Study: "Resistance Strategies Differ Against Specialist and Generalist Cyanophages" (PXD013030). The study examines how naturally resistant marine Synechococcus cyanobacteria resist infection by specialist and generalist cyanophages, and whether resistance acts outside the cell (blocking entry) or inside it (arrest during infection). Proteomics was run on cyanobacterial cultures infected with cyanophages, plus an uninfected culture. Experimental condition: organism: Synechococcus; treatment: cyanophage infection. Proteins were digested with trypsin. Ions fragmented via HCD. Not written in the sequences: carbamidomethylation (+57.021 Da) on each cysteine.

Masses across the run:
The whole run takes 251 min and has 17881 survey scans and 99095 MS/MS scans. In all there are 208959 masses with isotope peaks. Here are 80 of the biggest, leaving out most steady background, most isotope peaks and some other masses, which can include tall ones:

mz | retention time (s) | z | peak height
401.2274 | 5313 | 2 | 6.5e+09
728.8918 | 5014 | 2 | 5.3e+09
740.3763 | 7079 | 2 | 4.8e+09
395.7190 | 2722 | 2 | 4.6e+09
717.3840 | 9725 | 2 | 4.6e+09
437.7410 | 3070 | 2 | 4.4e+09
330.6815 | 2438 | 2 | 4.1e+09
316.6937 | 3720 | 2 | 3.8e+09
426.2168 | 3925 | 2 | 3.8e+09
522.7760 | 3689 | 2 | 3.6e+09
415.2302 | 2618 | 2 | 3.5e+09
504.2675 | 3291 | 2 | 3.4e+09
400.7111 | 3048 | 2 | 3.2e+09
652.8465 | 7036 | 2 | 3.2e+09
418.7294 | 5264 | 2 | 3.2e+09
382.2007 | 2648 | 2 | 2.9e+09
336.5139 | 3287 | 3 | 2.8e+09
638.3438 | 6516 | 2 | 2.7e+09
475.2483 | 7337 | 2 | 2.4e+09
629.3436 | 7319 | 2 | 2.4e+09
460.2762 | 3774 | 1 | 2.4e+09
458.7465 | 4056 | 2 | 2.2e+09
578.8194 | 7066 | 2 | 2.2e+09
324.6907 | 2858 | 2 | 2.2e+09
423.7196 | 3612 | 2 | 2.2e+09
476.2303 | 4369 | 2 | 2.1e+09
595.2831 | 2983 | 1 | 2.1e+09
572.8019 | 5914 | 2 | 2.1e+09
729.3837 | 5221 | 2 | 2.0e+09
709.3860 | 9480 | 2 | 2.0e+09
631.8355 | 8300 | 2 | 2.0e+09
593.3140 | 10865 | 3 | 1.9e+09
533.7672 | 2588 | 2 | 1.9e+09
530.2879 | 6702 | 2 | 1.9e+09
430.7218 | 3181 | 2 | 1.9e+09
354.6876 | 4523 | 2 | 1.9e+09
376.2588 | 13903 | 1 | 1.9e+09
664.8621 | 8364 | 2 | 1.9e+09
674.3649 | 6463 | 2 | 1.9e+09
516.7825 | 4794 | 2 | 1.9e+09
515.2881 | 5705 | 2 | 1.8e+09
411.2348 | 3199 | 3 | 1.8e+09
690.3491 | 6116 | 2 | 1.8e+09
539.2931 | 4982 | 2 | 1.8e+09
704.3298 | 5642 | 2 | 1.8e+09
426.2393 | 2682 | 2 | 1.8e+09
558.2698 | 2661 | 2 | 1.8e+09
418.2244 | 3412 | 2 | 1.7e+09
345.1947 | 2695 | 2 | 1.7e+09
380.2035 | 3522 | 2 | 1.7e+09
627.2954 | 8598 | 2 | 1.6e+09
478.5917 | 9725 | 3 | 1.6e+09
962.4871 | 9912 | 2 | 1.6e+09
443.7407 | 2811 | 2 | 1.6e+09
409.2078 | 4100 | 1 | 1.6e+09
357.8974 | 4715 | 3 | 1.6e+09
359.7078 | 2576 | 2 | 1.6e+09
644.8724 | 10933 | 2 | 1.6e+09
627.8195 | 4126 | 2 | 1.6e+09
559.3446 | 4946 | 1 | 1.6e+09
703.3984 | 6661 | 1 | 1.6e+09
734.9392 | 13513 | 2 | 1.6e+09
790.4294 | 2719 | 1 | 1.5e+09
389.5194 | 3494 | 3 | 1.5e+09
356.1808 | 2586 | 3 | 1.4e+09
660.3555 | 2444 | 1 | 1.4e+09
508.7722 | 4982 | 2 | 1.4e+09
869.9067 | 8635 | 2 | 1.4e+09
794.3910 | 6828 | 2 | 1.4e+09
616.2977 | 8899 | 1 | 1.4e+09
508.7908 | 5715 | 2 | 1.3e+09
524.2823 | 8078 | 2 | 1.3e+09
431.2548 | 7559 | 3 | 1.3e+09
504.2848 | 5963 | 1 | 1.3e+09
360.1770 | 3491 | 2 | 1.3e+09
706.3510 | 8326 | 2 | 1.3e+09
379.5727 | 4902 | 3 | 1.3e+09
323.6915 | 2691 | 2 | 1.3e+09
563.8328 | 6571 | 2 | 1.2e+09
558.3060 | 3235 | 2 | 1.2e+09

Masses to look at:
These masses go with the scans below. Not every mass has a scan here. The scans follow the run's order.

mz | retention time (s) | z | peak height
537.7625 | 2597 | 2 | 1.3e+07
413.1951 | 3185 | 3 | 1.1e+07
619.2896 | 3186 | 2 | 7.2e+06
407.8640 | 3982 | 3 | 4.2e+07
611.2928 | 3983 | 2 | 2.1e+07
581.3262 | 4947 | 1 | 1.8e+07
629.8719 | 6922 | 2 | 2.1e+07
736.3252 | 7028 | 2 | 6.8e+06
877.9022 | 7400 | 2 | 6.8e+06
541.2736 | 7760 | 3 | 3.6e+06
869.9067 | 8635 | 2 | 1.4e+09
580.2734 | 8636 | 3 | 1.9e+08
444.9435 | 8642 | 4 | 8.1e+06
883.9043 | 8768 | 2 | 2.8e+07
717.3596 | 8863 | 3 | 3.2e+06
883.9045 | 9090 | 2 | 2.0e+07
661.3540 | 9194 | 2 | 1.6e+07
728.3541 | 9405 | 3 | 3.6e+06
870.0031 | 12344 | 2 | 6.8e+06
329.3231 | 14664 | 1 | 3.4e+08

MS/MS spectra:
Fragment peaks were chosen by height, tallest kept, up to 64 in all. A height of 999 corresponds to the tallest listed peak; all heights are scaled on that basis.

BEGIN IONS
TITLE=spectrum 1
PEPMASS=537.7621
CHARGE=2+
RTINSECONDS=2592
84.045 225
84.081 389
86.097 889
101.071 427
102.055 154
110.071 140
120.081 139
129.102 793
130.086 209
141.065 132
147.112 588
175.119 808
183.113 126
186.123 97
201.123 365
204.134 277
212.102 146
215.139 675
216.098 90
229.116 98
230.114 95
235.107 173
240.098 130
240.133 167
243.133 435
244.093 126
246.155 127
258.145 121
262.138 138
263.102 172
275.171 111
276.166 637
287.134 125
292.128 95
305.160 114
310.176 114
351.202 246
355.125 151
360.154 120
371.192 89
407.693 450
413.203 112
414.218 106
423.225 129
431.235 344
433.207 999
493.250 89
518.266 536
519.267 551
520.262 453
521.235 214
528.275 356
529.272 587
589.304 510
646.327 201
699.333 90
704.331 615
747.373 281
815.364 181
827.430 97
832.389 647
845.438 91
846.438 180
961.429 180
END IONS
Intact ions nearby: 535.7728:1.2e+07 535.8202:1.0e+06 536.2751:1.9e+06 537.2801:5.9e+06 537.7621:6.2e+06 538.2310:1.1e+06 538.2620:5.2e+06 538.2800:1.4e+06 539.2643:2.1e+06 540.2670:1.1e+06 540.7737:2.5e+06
Fragment assignments: 84.05 = immonium E-H2O, 86.10 = immonium L/I, 101.07 = immonium Q, 102.06 = immonium E, 175.12 = y1, 215.14 = a2, 216.10 = internal-ASG, 243.13 = b2, 246.16 = y2, 371.19 = b3, 407.69 = y8-H2O²⁺, 431.24 = y4, 518.27 = y5, 589.30 = y6, 704.33 = y7, 815.36 = y8-NH3, 832.39 = y8, 961.43 = y9
Likeliest peptide: IEQDASGQAR
Confidence in the match: secure

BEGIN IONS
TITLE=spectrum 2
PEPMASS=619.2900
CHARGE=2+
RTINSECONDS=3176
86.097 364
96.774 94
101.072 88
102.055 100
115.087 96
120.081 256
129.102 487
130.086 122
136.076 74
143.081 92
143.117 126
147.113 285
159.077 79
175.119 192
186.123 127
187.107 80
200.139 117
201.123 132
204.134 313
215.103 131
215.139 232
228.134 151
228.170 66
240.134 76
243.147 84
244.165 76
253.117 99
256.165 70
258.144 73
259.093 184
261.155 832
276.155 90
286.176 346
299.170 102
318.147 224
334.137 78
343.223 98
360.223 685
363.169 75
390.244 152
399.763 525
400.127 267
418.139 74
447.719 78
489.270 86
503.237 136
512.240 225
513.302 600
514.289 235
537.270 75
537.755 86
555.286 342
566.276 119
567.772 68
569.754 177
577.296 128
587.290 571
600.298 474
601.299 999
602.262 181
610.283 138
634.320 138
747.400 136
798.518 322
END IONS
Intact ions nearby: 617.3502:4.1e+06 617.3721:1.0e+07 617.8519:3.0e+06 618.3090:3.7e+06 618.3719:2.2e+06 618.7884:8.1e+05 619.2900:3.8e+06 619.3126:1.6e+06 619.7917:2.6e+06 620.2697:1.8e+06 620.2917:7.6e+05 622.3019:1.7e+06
Fragment assignments: 86.10 = immonium L/I, 102.06 = immonium E, 129.10 = y1-H2O, 130.09 = y1-NH3, 147.11 = y1, 187.11 = a2, 215.10 = b2, 390.24 = y3, 447.72 = y7²⁺, 503.24 = y8-H2O²⁺, 512.24 = y8²⁺, 537.76 = y9-CH4SO²⁺, 569.75 = y9²⁺, 587.29 = p-CH4SO²⁺, 610.28 = p-H2O²⁺, 634.32 = y5, 747.40 = y6
Likeliest peptide: VDEM[Oxidation]LEDSRK
Confidence in the match: secure

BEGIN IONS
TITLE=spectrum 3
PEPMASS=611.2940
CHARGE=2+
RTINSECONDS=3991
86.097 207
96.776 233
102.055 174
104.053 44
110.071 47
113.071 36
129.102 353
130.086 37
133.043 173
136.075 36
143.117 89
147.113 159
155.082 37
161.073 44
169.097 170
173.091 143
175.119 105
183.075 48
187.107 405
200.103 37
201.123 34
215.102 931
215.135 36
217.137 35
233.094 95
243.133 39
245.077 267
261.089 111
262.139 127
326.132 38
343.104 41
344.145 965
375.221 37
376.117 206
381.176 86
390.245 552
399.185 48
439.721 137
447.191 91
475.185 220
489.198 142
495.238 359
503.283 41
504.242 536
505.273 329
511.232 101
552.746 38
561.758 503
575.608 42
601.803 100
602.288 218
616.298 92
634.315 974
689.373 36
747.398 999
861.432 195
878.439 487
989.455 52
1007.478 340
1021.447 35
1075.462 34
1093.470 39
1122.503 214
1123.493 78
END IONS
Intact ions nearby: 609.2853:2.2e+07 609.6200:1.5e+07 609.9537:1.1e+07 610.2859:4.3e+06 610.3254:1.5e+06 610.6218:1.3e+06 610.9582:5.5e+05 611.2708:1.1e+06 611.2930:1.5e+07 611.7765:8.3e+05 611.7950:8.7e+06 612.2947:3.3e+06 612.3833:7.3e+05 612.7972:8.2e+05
Relative to scan 2, the neutral mass is about 15.99 Da lighter. Shared peaks include that scan's b2, y1, y3, y5 and y6. Moved by the same mass, divided by the ion's charge: scan 2's y7²⁺ to 439.72, y8²⁺ to 504.24, y9²⁺ to 561.76.
Fragment assignments: 86.10 = immonium L/I, 102.06 = immonium E, 104.05 = immonium M, 129.10 = y1-H2O, 130.09 = y1-NH3, 147.11 = y1, 187.11 = a2, 215.10 = b2, 233.09 = internal-EM-CO, 243.13 = internal-LE, 245.08 = internal-DE, 261.09 = internal-EM, 326.13 = b3-H2O, 344.15 = b3, 376.12 = internal-DEM, 390.25 = y3, 439.72 = y7²⁺, 447.19 = a4, 475.19 = b4, 489.20 = internal-DEML, 495.24 = y8-H2O²⁺, 504.24 = y8²⁺, 505.27 = y4, 561.76 = y9²⁺, 602.29 = p-H2O²⁺, 616.30 = y5-H2O, 634.32 = y5, 747.40 = y6, 878.44 = y7, 1007.48 = y8, 1075.46 = b9, 1122.50 = y9
Likeliest peptide: VDEMLEDSRK
Confidence in the match: secure

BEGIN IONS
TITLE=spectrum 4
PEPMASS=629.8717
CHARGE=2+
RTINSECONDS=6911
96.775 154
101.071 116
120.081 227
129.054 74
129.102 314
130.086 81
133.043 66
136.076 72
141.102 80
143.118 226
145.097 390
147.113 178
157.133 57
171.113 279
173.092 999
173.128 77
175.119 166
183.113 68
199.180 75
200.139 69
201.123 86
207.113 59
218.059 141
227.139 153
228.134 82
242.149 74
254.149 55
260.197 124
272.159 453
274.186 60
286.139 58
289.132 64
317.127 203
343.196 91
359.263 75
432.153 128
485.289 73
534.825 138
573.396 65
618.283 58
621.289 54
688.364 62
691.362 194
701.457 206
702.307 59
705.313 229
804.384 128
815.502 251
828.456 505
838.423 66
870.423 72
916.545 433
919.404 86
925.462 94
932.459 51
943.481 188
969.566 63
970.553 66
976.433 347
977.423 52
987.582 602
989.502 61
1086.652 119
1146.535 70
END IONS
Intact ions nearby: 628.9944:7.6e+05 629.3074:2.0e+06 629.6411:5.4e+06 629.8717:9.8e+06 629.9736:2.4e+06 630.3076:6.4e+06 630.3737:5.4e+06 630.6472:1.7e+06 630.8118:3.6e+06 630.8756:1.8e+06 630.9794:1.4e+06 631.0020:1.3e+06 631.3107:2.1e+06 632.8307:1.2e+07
Fragment assignments: 129.10 = y1-H2O, 130.09 = y1-NH3, 143.12 = internal-AV-CO, 145.10 = a2, 147.11 = y1, 171.11 = internal-AV, 173.09 = b2, 242.15 = internal-AVA, 254.15 = b3-H2O, 260.20 = y2, 272.16 = b3, 343.20 = b4, 359.26 = y3, 485.29 = y10-H2O²⁺, 534.83 = y11-H2O²⁺, 573.40 = y5, 701.46 = y7, 815.50 = y8, 916.55 = y9, 969.57 = y10-H2O, 970.55 = y10-NH3, 987.58 = y10, 1086.65 = y11
Likeliest peptide: TAVATNGATIVLK
Confidence in the match: secure

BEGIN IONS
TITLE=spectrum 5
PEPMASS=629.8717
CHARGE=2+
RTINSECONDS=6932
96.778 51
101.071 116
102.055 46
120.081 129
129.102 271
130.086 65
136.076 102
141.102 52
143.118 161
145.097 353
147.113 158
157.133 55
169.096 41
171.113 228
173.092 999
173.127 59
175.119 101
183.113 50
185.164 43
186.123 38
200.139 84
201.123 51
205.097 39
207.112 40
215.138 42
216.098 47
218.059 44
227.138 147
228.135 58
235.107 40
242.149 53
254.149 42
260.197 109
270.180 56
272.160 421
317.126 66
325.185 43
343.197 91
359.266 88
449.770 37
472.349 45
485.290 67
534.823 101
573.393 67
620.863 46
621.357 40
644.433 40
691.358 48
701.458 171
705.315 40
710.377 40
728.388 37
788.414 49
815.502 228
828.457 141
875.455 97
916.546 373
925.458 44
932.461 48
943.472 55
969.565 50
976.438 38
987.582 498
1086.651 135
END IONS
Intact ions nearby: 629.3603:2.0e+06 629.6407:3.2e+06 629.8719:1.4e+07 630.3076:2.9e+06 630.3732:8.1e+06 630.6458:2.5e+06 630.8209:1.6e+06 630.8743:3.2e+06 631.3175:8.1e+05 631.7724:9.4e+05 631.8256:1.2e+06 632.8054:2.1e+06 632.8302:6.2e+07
Same precursor as scan 4 and at about the same time. The peaks in common include scan 4's y2, y3, y5, y7, y8, y9, y10 and y11.
Fragment assignments: 129.10 = y1-H2O, 130.09 = y1-NH3, 143.12 = internal-AV-CO, 145.10 = a2, 147.11 = y1, 171.11 = internal-AV, 173.09 = b2, 215.14 = internal-TI, 216.10 = internal-TN, 242.15 = internal-AVA, 254.15 = b3-H2O, 260.20 = y2, 272.16 = b3, 325.19 = b4-H2O, 343.20 = b4, 359.27 = y3, 449.77 = y9-H2O²⁺, 472.35 = y4, 485.29 = y10-H2O²⁺, 534.82 = y11-H2O²⁺, 573.39 = y5, 620.86 = p-H2O²⁺, 621.36 = p-NH3²⁺, 644.43 = y6, 701.46 = y7, 815.50 = y8, 916.55 = y9, 969.57 = y10-H2O, 987.58 = y10, 1086.65 = y11
Likeliest peptide: TAVATNGATIVLK
Confidence in the match: secure

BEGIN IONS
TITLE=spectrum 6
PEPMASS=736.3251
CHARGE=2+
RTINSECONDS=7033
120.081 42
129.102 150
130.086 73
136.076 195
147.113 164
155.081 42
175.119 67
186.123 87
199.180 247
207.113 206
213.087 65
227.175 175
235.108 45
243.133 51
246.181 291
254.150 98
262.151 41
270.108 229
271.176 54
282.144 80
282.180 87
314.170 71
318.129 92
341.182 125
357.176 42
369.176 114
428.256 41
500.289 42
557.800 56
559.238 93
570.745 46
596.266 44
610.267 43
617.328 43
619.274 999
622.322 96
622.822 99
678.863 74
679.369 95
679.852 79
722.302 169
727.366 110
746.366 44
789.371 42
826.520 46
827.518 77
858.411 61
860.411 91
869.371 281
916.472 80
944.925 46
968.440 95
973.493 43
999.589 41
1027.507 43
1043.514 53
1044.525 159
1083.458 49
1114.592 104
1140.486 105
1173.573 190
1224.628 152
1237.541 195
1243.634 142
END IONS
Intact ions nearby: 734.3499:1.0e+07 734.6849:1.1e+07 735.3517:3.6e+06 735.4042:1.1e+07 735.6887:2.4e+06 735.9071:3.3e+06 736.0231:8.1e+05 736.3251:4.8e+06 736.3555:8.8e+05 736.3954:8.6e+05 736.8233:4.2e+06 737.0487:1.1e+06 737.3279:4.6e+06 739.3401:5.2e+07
Fragment assignments: 120.08 = immonium F, 136.08 = immonium Y, 175.12 = y1, 207.11 = a2, 235.11 = b2, 262.15 = y2, 270.11 = internal-PGD, 369.18 = internal-PGDV, 559.24 = y4, 570.75 = y9²⁺, 610.27 = y10-H2O²⁺, 619.27 = y10²⁺, 722.30 = y5, 869.37 = y6, 968.44 = y7, 1083.46 = y8, 1140.49 = y9, 1237.54 = y10
Likeliest peptide: AYPGDVFYCHSR
Confidence in the match: secure

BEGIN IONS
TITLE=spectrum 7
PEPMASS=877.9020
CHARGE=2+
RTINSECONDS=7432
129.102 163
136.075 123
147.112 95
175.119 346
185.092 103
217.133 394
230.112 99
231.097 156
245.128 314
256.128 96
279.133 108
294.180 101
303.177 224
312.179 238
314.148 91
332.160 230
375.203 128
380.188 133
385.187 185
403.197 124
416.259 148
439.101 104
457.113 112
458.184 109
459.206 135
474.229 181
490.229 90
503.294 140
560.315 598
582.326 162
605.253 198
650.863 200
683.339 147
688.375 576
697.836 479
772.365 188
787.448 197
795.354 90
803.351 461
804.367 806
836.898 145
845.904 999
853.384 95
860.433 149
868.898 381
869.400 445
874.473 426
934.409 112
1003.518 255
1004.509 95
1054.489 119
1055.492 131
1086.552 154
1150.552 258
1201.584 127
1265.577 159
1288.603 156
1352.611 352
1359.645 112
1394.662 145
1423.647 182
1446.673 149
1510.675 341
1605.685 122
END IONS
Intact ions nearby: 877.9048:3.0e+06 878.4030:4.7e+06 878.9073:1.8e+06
Fragment assignments: 175.12 = y1, 185.09 = internal-PS, 217.13 = a2, 245.13 = b2, 256.13 = internal-PSA, 303.18 = y2, 314.15 = b3-H2O, 332.16 = b3, 375.20 = a4, 385.19 = b4-H2O, 403.20 = b4, 416.26 = y3, 490.23 = b5, 503.29 = y4, 560.32 = y5, 605.25 = b6, 688.38 = y6, 772.37 = y15-CH4SO²⁺, 787.45 = y7, 804.37 = y15²⁺, 845.90 = p-CH4SO²⁺, 868.90 = p-H2O²⁺, 869.40 = p-H2O²⁺ M+1, 874.47 = y8, 1003.52 = y9, 1086.55 = y10-CH4SO, 1150.55 = y10, 1201.58 = y11-CH4SO, 1265.58 = y11, 1352.61 = y12, 1359.65 = y13-CH4SO, 1423.65 = y13, 1446.67 = y14-CH4SO, 1510.68 = y14
Likeliest peptide: FPSASDM[Oxidation]ESVQGSIQR
Confidence in the match: secure

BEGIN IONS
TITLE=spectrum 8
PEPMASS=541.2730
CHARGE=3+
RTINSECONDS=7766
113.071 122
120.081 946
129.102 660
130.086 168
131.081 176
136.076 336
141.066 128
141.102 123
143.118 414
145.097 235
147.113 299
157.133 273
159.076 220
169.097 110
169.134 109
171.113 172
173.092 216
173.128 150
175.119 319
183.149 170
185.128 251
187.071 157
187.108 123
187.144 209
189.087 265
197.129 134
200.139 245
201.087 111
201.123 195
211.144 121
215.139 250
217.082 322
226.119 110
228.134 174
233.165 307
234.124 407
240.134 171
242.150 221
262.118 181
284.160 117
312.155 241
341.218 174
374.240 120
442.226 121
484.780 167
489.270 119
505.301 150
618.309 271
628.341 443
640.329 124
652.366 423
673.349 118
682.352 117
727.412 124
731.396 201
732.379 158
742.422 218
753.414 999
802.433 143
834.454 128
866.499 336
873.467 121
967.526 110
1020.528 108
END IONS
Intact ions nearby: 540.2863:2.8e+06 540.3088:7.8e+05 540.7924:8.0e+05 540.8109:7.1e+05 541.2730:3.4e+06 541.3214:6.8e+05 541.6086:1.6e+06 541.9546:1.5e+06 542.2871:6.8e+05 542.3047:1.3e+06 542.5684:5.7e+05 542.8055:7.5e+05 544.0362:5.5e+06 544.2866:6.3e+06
Fragment assignments: 120.08 = immonium F, 129.10 = y1-H2O, 130.09 = y1-NH3, 131.08 = a2, 141.07 = b2-H2O, 147.11 = y1, 159.08 = b2, 228.13 = internal-AGV, 374.24 = y4, 489.27 = y5, 618.31 = y6, 731.40 = y7, 732.38 = y14²⁺, 802.43 = y8, 873.47 = y9, 1020.53 = y10
Likeliest peptide: GTADEKFAALES[Formyl]AGVK
Confidence in the match: probable

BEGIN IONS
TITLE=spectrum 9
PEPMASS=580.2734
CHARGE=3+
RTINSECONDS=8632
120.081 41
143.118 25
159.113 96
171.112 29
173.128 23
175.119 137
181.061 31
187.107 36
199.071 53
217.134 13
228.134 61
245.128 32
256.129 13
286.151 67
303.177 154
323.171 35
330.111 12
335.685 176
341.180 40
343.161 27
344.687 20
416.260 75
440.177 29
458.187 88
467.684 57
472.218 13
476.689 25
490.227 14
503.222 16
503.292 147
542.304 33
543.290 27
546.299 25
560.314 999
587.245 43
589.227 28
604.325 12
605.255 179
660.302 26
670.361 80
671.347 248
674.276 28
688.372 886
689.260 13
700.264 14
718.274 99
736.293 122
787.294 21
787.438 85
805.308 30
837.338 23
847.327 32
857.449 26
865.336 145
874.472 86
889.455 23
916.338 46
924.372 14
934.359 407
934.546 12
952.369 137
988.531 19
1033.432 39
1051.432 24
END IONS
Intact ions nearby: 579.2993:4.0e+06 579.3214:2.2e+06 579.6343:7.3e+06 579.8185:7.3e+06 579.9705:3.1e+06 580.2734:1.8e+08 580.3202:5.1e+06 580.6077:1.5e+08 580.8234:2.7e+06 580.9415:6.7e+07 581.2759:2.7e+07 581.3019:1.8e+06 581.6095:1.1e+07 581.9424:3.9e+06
Against scan 7, the neutral mass is about 15.99 Da lighter. Shared peaks include that scan's y1, y2, y3, y4, y5, y6, y7 and y8.
Fragment assignments: 120.08 = immonium F, 159.11 = internal-SV-CO, 175.12 = y1, 187.11 = internal-SV, 217.13 = a2, 228.13 = internal-VQ, 245.13 = b2, 256.13 = internal-PSA, 286.15 = y2-NH3, 303.18 = y2, 335.69 = y6-H2O²⁺, 343.16 = internal-PSAS, 344.69 = y6²⁺, 416.26 = y3, 458.19 = internal-PSASD, 472.22 = b5-H2O, 490.23 = b5, 503.29 = y4, 542.30 = y5-H2O, 543.29 = y5-NH3, 560.31 = y5, 587.25 = b6-H2O, 589.23 = internal-PSASDM, 605.26 = b6, 660.30 = y12-NH3²⁺, 670.36 = y6-H2O, 671.35 = y6-NH3, 688.37 = y6, 736.29 = b7, 787.44 = y7, 837.34 = a8, 847.33 = b8-H2O, 857.45 = y8-NH3, 865.34 = b8, 874.47 = y8, 924.37 = a9, 934.36 = b9-H2O, 952.37 = b9, 1033.43 = b10-H2O, 1051.43 = b10
Likeliest peptide: FPSASDMESVQGSIQR
Confidence in the match: secure

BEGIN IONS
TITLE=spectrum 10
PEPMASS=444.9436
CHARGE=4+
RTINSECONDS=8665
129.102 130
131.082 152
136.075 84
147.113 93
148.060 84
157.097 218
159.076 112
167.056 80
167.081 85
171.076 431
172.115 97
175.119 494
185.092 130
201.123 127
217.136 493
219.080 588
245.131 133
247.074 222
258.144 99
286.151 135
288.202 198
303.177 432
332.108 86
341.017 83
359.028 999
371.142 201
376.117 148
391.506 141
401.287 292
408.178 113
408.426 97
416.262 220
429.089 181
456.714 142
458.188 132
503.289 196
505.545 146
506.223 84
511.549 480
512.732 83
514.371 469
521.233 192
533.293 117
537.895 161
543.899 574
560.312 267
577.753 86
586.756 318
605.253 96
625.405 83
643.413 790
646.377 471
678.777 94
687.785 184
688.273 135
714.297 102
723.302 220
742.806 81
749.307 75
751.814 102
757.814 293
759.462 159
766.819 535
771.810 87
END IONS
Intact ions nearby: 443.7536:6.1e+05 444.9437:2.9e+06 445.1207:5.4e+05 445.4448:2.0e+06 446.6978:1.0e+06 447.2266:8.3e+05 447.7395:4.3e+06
Relative to scan 9, this peptide measures about 37.95 Da heavier. The peaks in common include scan 9's b2, b6, y1, y2, y3, y4 and y5.
Fragment assignments: 175.12 = y1, 217.14 = a2, 245.13 = b2, 258.14 = internal-GSI, 286.15 = y2-NH3, 303.18 = y2, 408.18 = y15⁴⁺, 408.43 = y15⁴⁺ M+1, 416.26 = y3, 458.19 = internal-PSASD, 503.29 = y4, 521.23 = y9²⁺, 560.31 = y5, 577.75 = y10-H2O²⁺, 586.76 = y10²⁺, 605.25 = b6, 678.78 = y12-H2O²⁺, 687.79 = y12²⁺, 714.30 = y13-H2O²⁺, 723.30 = y13²⁺, 757.81 = y14-H2O²⁺, 766.82 = y14²⁺
Likeliest peptide: FPSASDMESVQGSIQR with a calcium ion in place of two protons (+37.947 Da); the site is not settled
Confidence in the match: probable

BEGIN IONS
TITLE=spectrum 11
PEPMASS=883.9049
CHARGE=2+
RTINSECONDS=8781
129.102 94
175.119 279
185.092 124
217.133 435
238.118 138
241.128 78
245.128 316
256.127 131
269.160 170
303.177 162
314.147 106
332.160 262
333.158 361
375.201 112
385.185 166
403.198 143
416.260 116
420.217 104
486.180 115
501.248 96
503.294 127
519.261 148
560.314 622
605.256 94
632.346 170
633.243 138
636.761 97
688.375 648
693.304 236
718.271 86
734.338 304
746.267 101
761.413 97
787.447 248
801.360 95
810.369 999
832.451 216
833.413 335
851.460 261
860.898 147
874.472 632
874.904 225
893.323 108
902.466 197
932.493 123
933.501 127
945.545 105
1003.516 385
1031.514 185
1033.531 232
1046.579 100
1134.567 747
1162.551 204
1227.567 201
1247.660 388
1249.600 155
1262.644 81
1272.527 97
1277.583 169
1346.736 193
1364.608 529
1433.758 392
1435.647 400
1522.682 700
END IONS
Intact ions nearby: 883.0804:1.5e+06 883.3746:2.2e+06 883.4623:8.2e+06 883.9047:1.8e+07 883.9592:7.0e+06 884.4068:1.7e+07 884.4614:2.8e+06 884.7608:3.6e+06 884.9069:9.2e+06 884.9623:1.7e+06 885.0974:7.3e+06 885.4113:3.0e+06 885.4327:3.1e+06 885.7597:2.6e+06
Fragment assignments: none made
Likeliest peptide: no peptide assigned

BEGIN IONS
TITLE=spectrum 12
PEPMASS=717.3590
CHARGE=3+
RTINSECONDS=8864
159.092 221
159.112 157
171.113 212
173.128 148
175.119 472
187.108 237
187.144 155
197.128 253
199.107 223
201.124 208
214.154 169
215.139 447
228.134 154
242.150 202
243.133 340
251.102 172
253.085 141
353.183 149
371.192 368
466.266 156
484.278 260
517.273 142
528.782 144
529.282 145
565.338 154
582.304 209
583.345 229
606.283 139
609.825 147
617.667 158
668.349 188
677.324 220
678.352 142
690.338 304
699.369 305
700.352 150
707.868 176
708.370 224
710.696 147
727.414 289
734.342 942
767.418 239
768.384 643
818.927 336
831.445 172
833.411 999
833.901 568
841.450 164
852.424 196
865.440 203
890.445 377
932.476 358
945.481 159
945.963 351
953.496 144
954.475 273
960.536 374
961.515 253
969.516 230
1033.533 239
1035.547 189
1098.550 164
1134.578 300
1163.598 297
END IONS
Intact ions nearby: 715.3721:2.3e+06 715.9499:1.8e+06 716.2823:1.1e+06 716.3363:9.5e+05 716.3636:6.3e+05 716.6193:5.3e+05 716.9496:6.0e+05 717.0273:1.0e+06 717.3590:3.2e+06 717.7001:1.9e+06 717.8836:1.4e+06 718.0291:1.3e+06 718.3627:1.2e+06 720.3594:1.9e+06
Fragment assignments: 175.12 = y1, 215.14 = a2, 243.13 = b2, 353.18 = b3-H2O, 371.19 = b3, 466.27 = b4-H2O, 484.28 = b4, 517.27 = y4, 690.34 = y13²⁺, 727.41 = y6, 768.38 = y15²⁺, 833.90 = y16²⁺, 841.45 = y7, 865.44 = b17-NH3²⁺, 890.45 = y17²⁺, 945.48 = y18-H2O²⁺, 945.96 = y18-NH3²⁺, 954.48 = y18²⁺, 969.52 = y9, 1098.55 = y10
Likeliest peptide: IEQLMGVGSHEGANPLLNDR
Confidence in the match: secure
Probably mixed in: SVITTVVGAADSASR/2 at m/z 717.39, with 187.11 = b2, 606.28 = y6, 677.32 = y7, 734.34 = y8, 833.41 = y9, 932.48 = y10, 1033.53 = y11, 1134.58 = y12

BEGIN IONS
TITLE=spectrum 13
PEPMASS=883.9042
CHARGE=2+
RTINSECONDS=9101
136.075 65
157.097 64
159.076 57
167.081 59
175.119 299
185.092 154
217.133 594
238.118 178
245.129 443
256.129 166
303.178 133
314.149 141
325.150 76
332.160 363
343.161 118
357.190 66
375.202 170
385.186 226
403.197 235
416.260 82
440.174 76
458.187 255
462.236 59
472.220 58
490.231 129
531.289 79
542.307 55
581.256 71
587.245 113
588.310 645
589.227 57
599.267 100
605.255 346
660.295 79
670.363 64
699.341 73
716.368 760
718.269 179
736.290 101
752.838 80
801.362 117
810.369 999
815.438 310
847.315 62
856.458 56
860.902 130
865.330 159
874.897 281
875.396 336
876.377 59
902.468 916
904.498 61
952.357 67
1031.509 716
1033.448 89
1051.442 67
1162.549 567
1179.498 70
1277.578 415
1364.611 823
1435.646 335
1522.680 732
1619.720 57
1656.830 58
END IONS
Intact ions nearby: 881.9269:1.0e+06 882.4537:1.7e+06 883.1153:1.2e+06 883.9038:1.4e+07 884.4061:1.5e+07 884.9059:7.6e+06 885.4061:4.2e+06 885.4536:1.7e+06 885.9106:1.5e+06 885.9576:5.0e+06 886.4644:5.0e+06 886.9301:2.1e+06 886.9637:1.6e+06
Relative to scan 9, the neutral mass is about 28.00 Da heavier. Recurring here: that scan's b5, b6, b7, b8, b10, y1, y2 and y3. Moved by the same mass: scan 9's y4 to 531.29, y5 to 588.31, y6 to 716.37, y7 to 815.44, y8 to 902.47.
Fragment assignments: 157.10 = internal-PS-CO, 159.08 = internal-SA, 167.08 = internal-PS-H2O, 175.12 = y1, 185.09 = internal-PS, 217.13 = a2, 238.12 = internal-PSA-H2O, 245.13 = b2, 256.13 = internal-PSA, 303.18 = y2, 314.15 = b3-H2O, 332.16 = b3, 343.16 = internal-PSAS, 375.20 = a4, 385.19 = b4-H2O, 403.20 = b4, 416.26 = y3, 458.19 = internal-PSASD, 462.24 = a5, 472.22 = b5-H2O, 490.23 = b5, 531.29 = y4, 587.25 = b6-H2O, 588.31 = y5, 589.23 = internal-PSASDM, 605.26 = b6, 699.34 = y6-NH3, 716.37 = y6, 736.29 = b7, 752.84 = y14-H2O²⁺, 801.36 = y15-H2O²⁺, 810.37 = y15²⁺, 815.44 = y7, 865.33 = b8, 874.90 = p-H2O²⁺, 875.40 = p-NH3²⁺, 902.47 = y8, 1031.51 = y9, 1051.44 = b10, 1162.55 = y10, 1179.50 = b11, 1277.58 = y11, 1364.61 = y12, 1435.65 = y13, 1522.68 = y14, 1619.72 = y15
Likeliest peptide: FPSASDMESVQGS[Formyl]IQR
Confidence in the match: probable

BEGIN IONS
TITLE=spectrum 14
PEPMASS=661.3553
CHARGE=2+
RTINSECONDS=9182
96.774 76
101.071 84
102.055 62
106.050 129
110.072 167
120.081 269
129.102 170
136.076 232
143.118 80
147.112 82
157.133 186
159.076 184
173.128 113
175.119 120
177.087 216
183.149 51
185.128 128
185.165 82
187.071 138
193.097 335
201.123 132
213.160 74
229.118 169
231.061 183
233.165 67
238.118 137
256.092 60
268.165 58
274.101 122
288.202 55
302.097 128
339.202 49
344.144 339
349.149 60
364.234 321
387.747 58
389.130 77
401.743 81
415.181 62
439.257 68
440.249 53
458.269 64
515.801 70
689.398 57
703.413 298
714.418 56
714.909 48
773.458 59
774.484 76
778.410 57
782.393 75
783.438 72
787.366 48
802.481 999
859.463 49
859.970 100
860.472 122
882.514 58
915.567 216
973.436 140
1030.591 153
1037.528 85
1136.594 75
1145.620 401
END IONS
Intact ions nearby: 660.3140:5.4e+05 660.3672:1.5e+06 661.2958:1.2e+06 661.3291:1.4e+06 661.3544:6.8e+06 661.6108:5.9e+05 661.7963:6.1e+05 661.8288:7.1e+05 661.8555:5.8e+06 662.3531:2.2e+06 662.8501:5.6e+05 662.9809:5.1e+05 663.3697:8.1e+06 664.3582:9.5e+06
Fragment assignments: 102.06 = immonium E, 106.05 = y1, 110.07 = immonium H, 159.08 = y2-H2O, 177.09 = y2, 274.10 = y3-H2O, 302.10 = internal-DDA, 344.14 = internal-IDD, 364.23 = b3, 389.13 = y4-H2O, 401.74 = b7²⁺, 415.18 = internal-IDDA, 439.26 = internal-PELV, 515.80 = b9²⁺, 703.41 = b6, 774.48 = a7, 802.48 = b7, 915.57 = b8, 1030.59 = b9, 1145.62 = b10
Likeliest peptide: LLHPELVIDDAS
Confidence in the match: secure

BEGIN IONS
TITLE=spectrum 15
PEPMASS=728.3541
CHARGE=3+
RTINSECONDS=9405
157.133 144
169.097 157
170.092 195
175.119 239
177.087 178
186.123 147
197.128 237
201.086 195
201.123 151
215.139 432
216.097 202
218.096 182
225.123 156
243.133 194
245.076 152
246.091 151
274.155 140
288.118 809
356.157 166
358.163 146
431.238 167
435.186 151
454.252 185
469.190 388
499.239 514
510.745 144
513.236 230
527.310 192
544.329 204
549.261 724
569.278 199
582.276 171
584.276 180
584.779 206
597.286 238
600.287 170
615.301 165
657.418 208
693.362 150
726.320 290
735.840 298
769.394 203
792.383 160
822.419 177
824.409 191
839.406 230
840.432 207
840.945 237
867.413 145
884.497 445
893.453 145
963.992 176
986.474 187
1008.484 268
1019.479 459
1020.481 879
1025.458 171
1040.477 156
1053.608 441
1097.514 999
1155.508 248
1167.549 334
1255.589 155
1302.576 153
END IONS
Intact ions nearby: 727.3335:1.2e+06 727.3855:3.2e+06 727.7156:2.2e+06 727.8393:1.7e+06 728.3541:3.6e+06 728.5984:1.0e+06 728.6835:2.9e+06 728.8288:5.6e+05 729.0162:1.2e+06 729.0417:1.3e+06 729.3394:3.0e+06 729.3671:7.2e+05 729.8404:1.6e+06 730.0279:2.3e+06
Fragment assignments: 175.12 = y1, 215.14 = a2, 225.12 = b2-H2O, 243.13 = b2, 358.16 = internal-LED, 454.25 = y4, 469.19 = b4-H2O, 549.26 = y10²⁺, 569.28 = y5, 582.28 = b5-H2O, 584.78 = y11²⁺, 600.29 = b5, 735.84 = y14²⁺, 769.39 = y7, 792.38 = y15²⁺, 822.42 = y8-H2O, 840.43 = y8, 1097.51 = y10, 1255.59 = y12
Likeliest peptide: ELEDLISQSAPCASLDAHAR
Confidence in the match: secure

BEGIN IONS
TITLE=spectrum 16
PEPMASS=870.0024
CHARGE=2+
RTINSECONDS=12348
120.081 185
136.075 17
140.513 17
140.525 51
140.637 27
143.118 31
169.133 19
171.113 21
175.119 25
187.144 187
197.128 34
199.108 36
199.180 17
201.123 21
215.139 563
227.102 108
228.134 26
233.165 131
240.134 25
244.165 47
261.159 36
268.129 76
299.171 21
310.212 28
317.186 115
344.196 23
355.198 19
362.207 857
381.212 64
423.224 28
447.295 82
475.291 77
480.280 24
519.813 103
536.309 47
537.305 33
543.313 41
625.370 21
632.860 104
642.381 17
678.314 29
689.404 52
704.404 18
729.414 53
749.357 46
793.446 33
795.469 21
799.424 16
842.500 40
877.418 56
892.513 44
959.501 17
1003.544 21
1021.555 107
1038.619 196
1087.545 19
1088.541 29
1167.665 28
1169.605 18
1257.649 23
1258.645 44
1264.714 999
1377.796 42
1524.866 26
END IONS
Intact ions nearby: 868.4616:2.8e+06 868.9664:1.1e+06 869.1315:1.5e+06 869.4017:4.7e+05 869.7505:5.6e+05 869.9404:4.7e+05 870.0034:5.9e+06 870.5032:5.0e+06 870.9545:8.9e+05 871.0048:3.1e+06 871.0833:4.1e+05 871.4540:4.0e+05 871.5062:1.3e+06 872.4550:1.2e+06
Fragment assignments: 120.08 = immonium F, 143.12 = internal-VA-CO, 171.11 = internal-VA, 187.14 = a2, 197.13 = b2-H2O, 199.11 = internal-PE-CO, 201.12 = internal-IS, 215.14 = b2, 227.10 = internal-PE, 233.17 = internal-LF-CO, 244.17 = y2, 261.16 = internal-LF, 310.21 = internal-PVI, 344.20 = b3-H2O, 355.20 = y3-H2O, 362.21 = b3, 423.22 = internal-PEPV, 447.30 = a4, 475.29 = b4, 519.81 = y10²⁺, 536.31 = internal-PEPVI, 543.31 = y5, 632.86 = y12²⁺, 642.38 = y6, 689.40 = y13²⁺, 729.41 = y7, 842.50 = y8, 1038.62 = y10, 1167.67 = y11, 1264.71 = y12, 1377.80 = y13, 1524.87 = y14
Likeliest peptide: TLFIPEPVISVAVEPK
Confidence in the match: secure

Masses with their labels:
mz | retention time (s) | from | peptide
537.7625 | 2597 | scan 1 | IEQDASGQAR
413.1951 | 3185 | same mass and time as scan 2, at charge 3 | VDEM[Oxidation]LEDSRK
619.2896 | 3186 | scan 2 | VDEM[Oxidation]LEDSRK
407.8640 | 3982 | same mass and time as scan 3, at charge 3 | VDEMLEDSRK
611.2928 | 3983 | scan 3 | VDEMLEDSRK
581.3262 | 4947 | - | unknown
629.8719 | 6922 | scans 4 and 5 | TAVATNGATIVLK
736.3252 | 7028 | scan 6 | AYPGDVFYCHSR
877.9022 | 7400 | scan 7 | FPSASDM[Oxidation]ESVQGSIQR
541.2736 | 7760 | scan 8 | GTADEKFAALES[Formyl]AGVK
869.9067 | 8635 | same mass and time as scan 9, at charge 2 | FPSASDMESVQGSIQR
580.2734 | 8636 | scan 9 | FPSASDMESVQGSIQR
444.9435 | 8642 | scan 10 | FPSASDMESVQGSIQR with a calcium ion in place of two protons (+37.947 Da) (unlocalised)
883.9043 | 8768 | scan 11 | unknown
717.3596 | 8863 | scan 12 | IEQLMGVGSHEGANPLLNDR
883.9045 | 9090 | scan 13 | FPSASDMESVQGS[Formyl]IQR
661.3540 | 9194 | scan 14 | LLHPELVIDDAS
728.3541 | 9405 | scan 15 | ELEDLISQSAPCASLDAHAR
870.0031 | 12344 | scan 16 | TLFIPEPVISVAVEPK
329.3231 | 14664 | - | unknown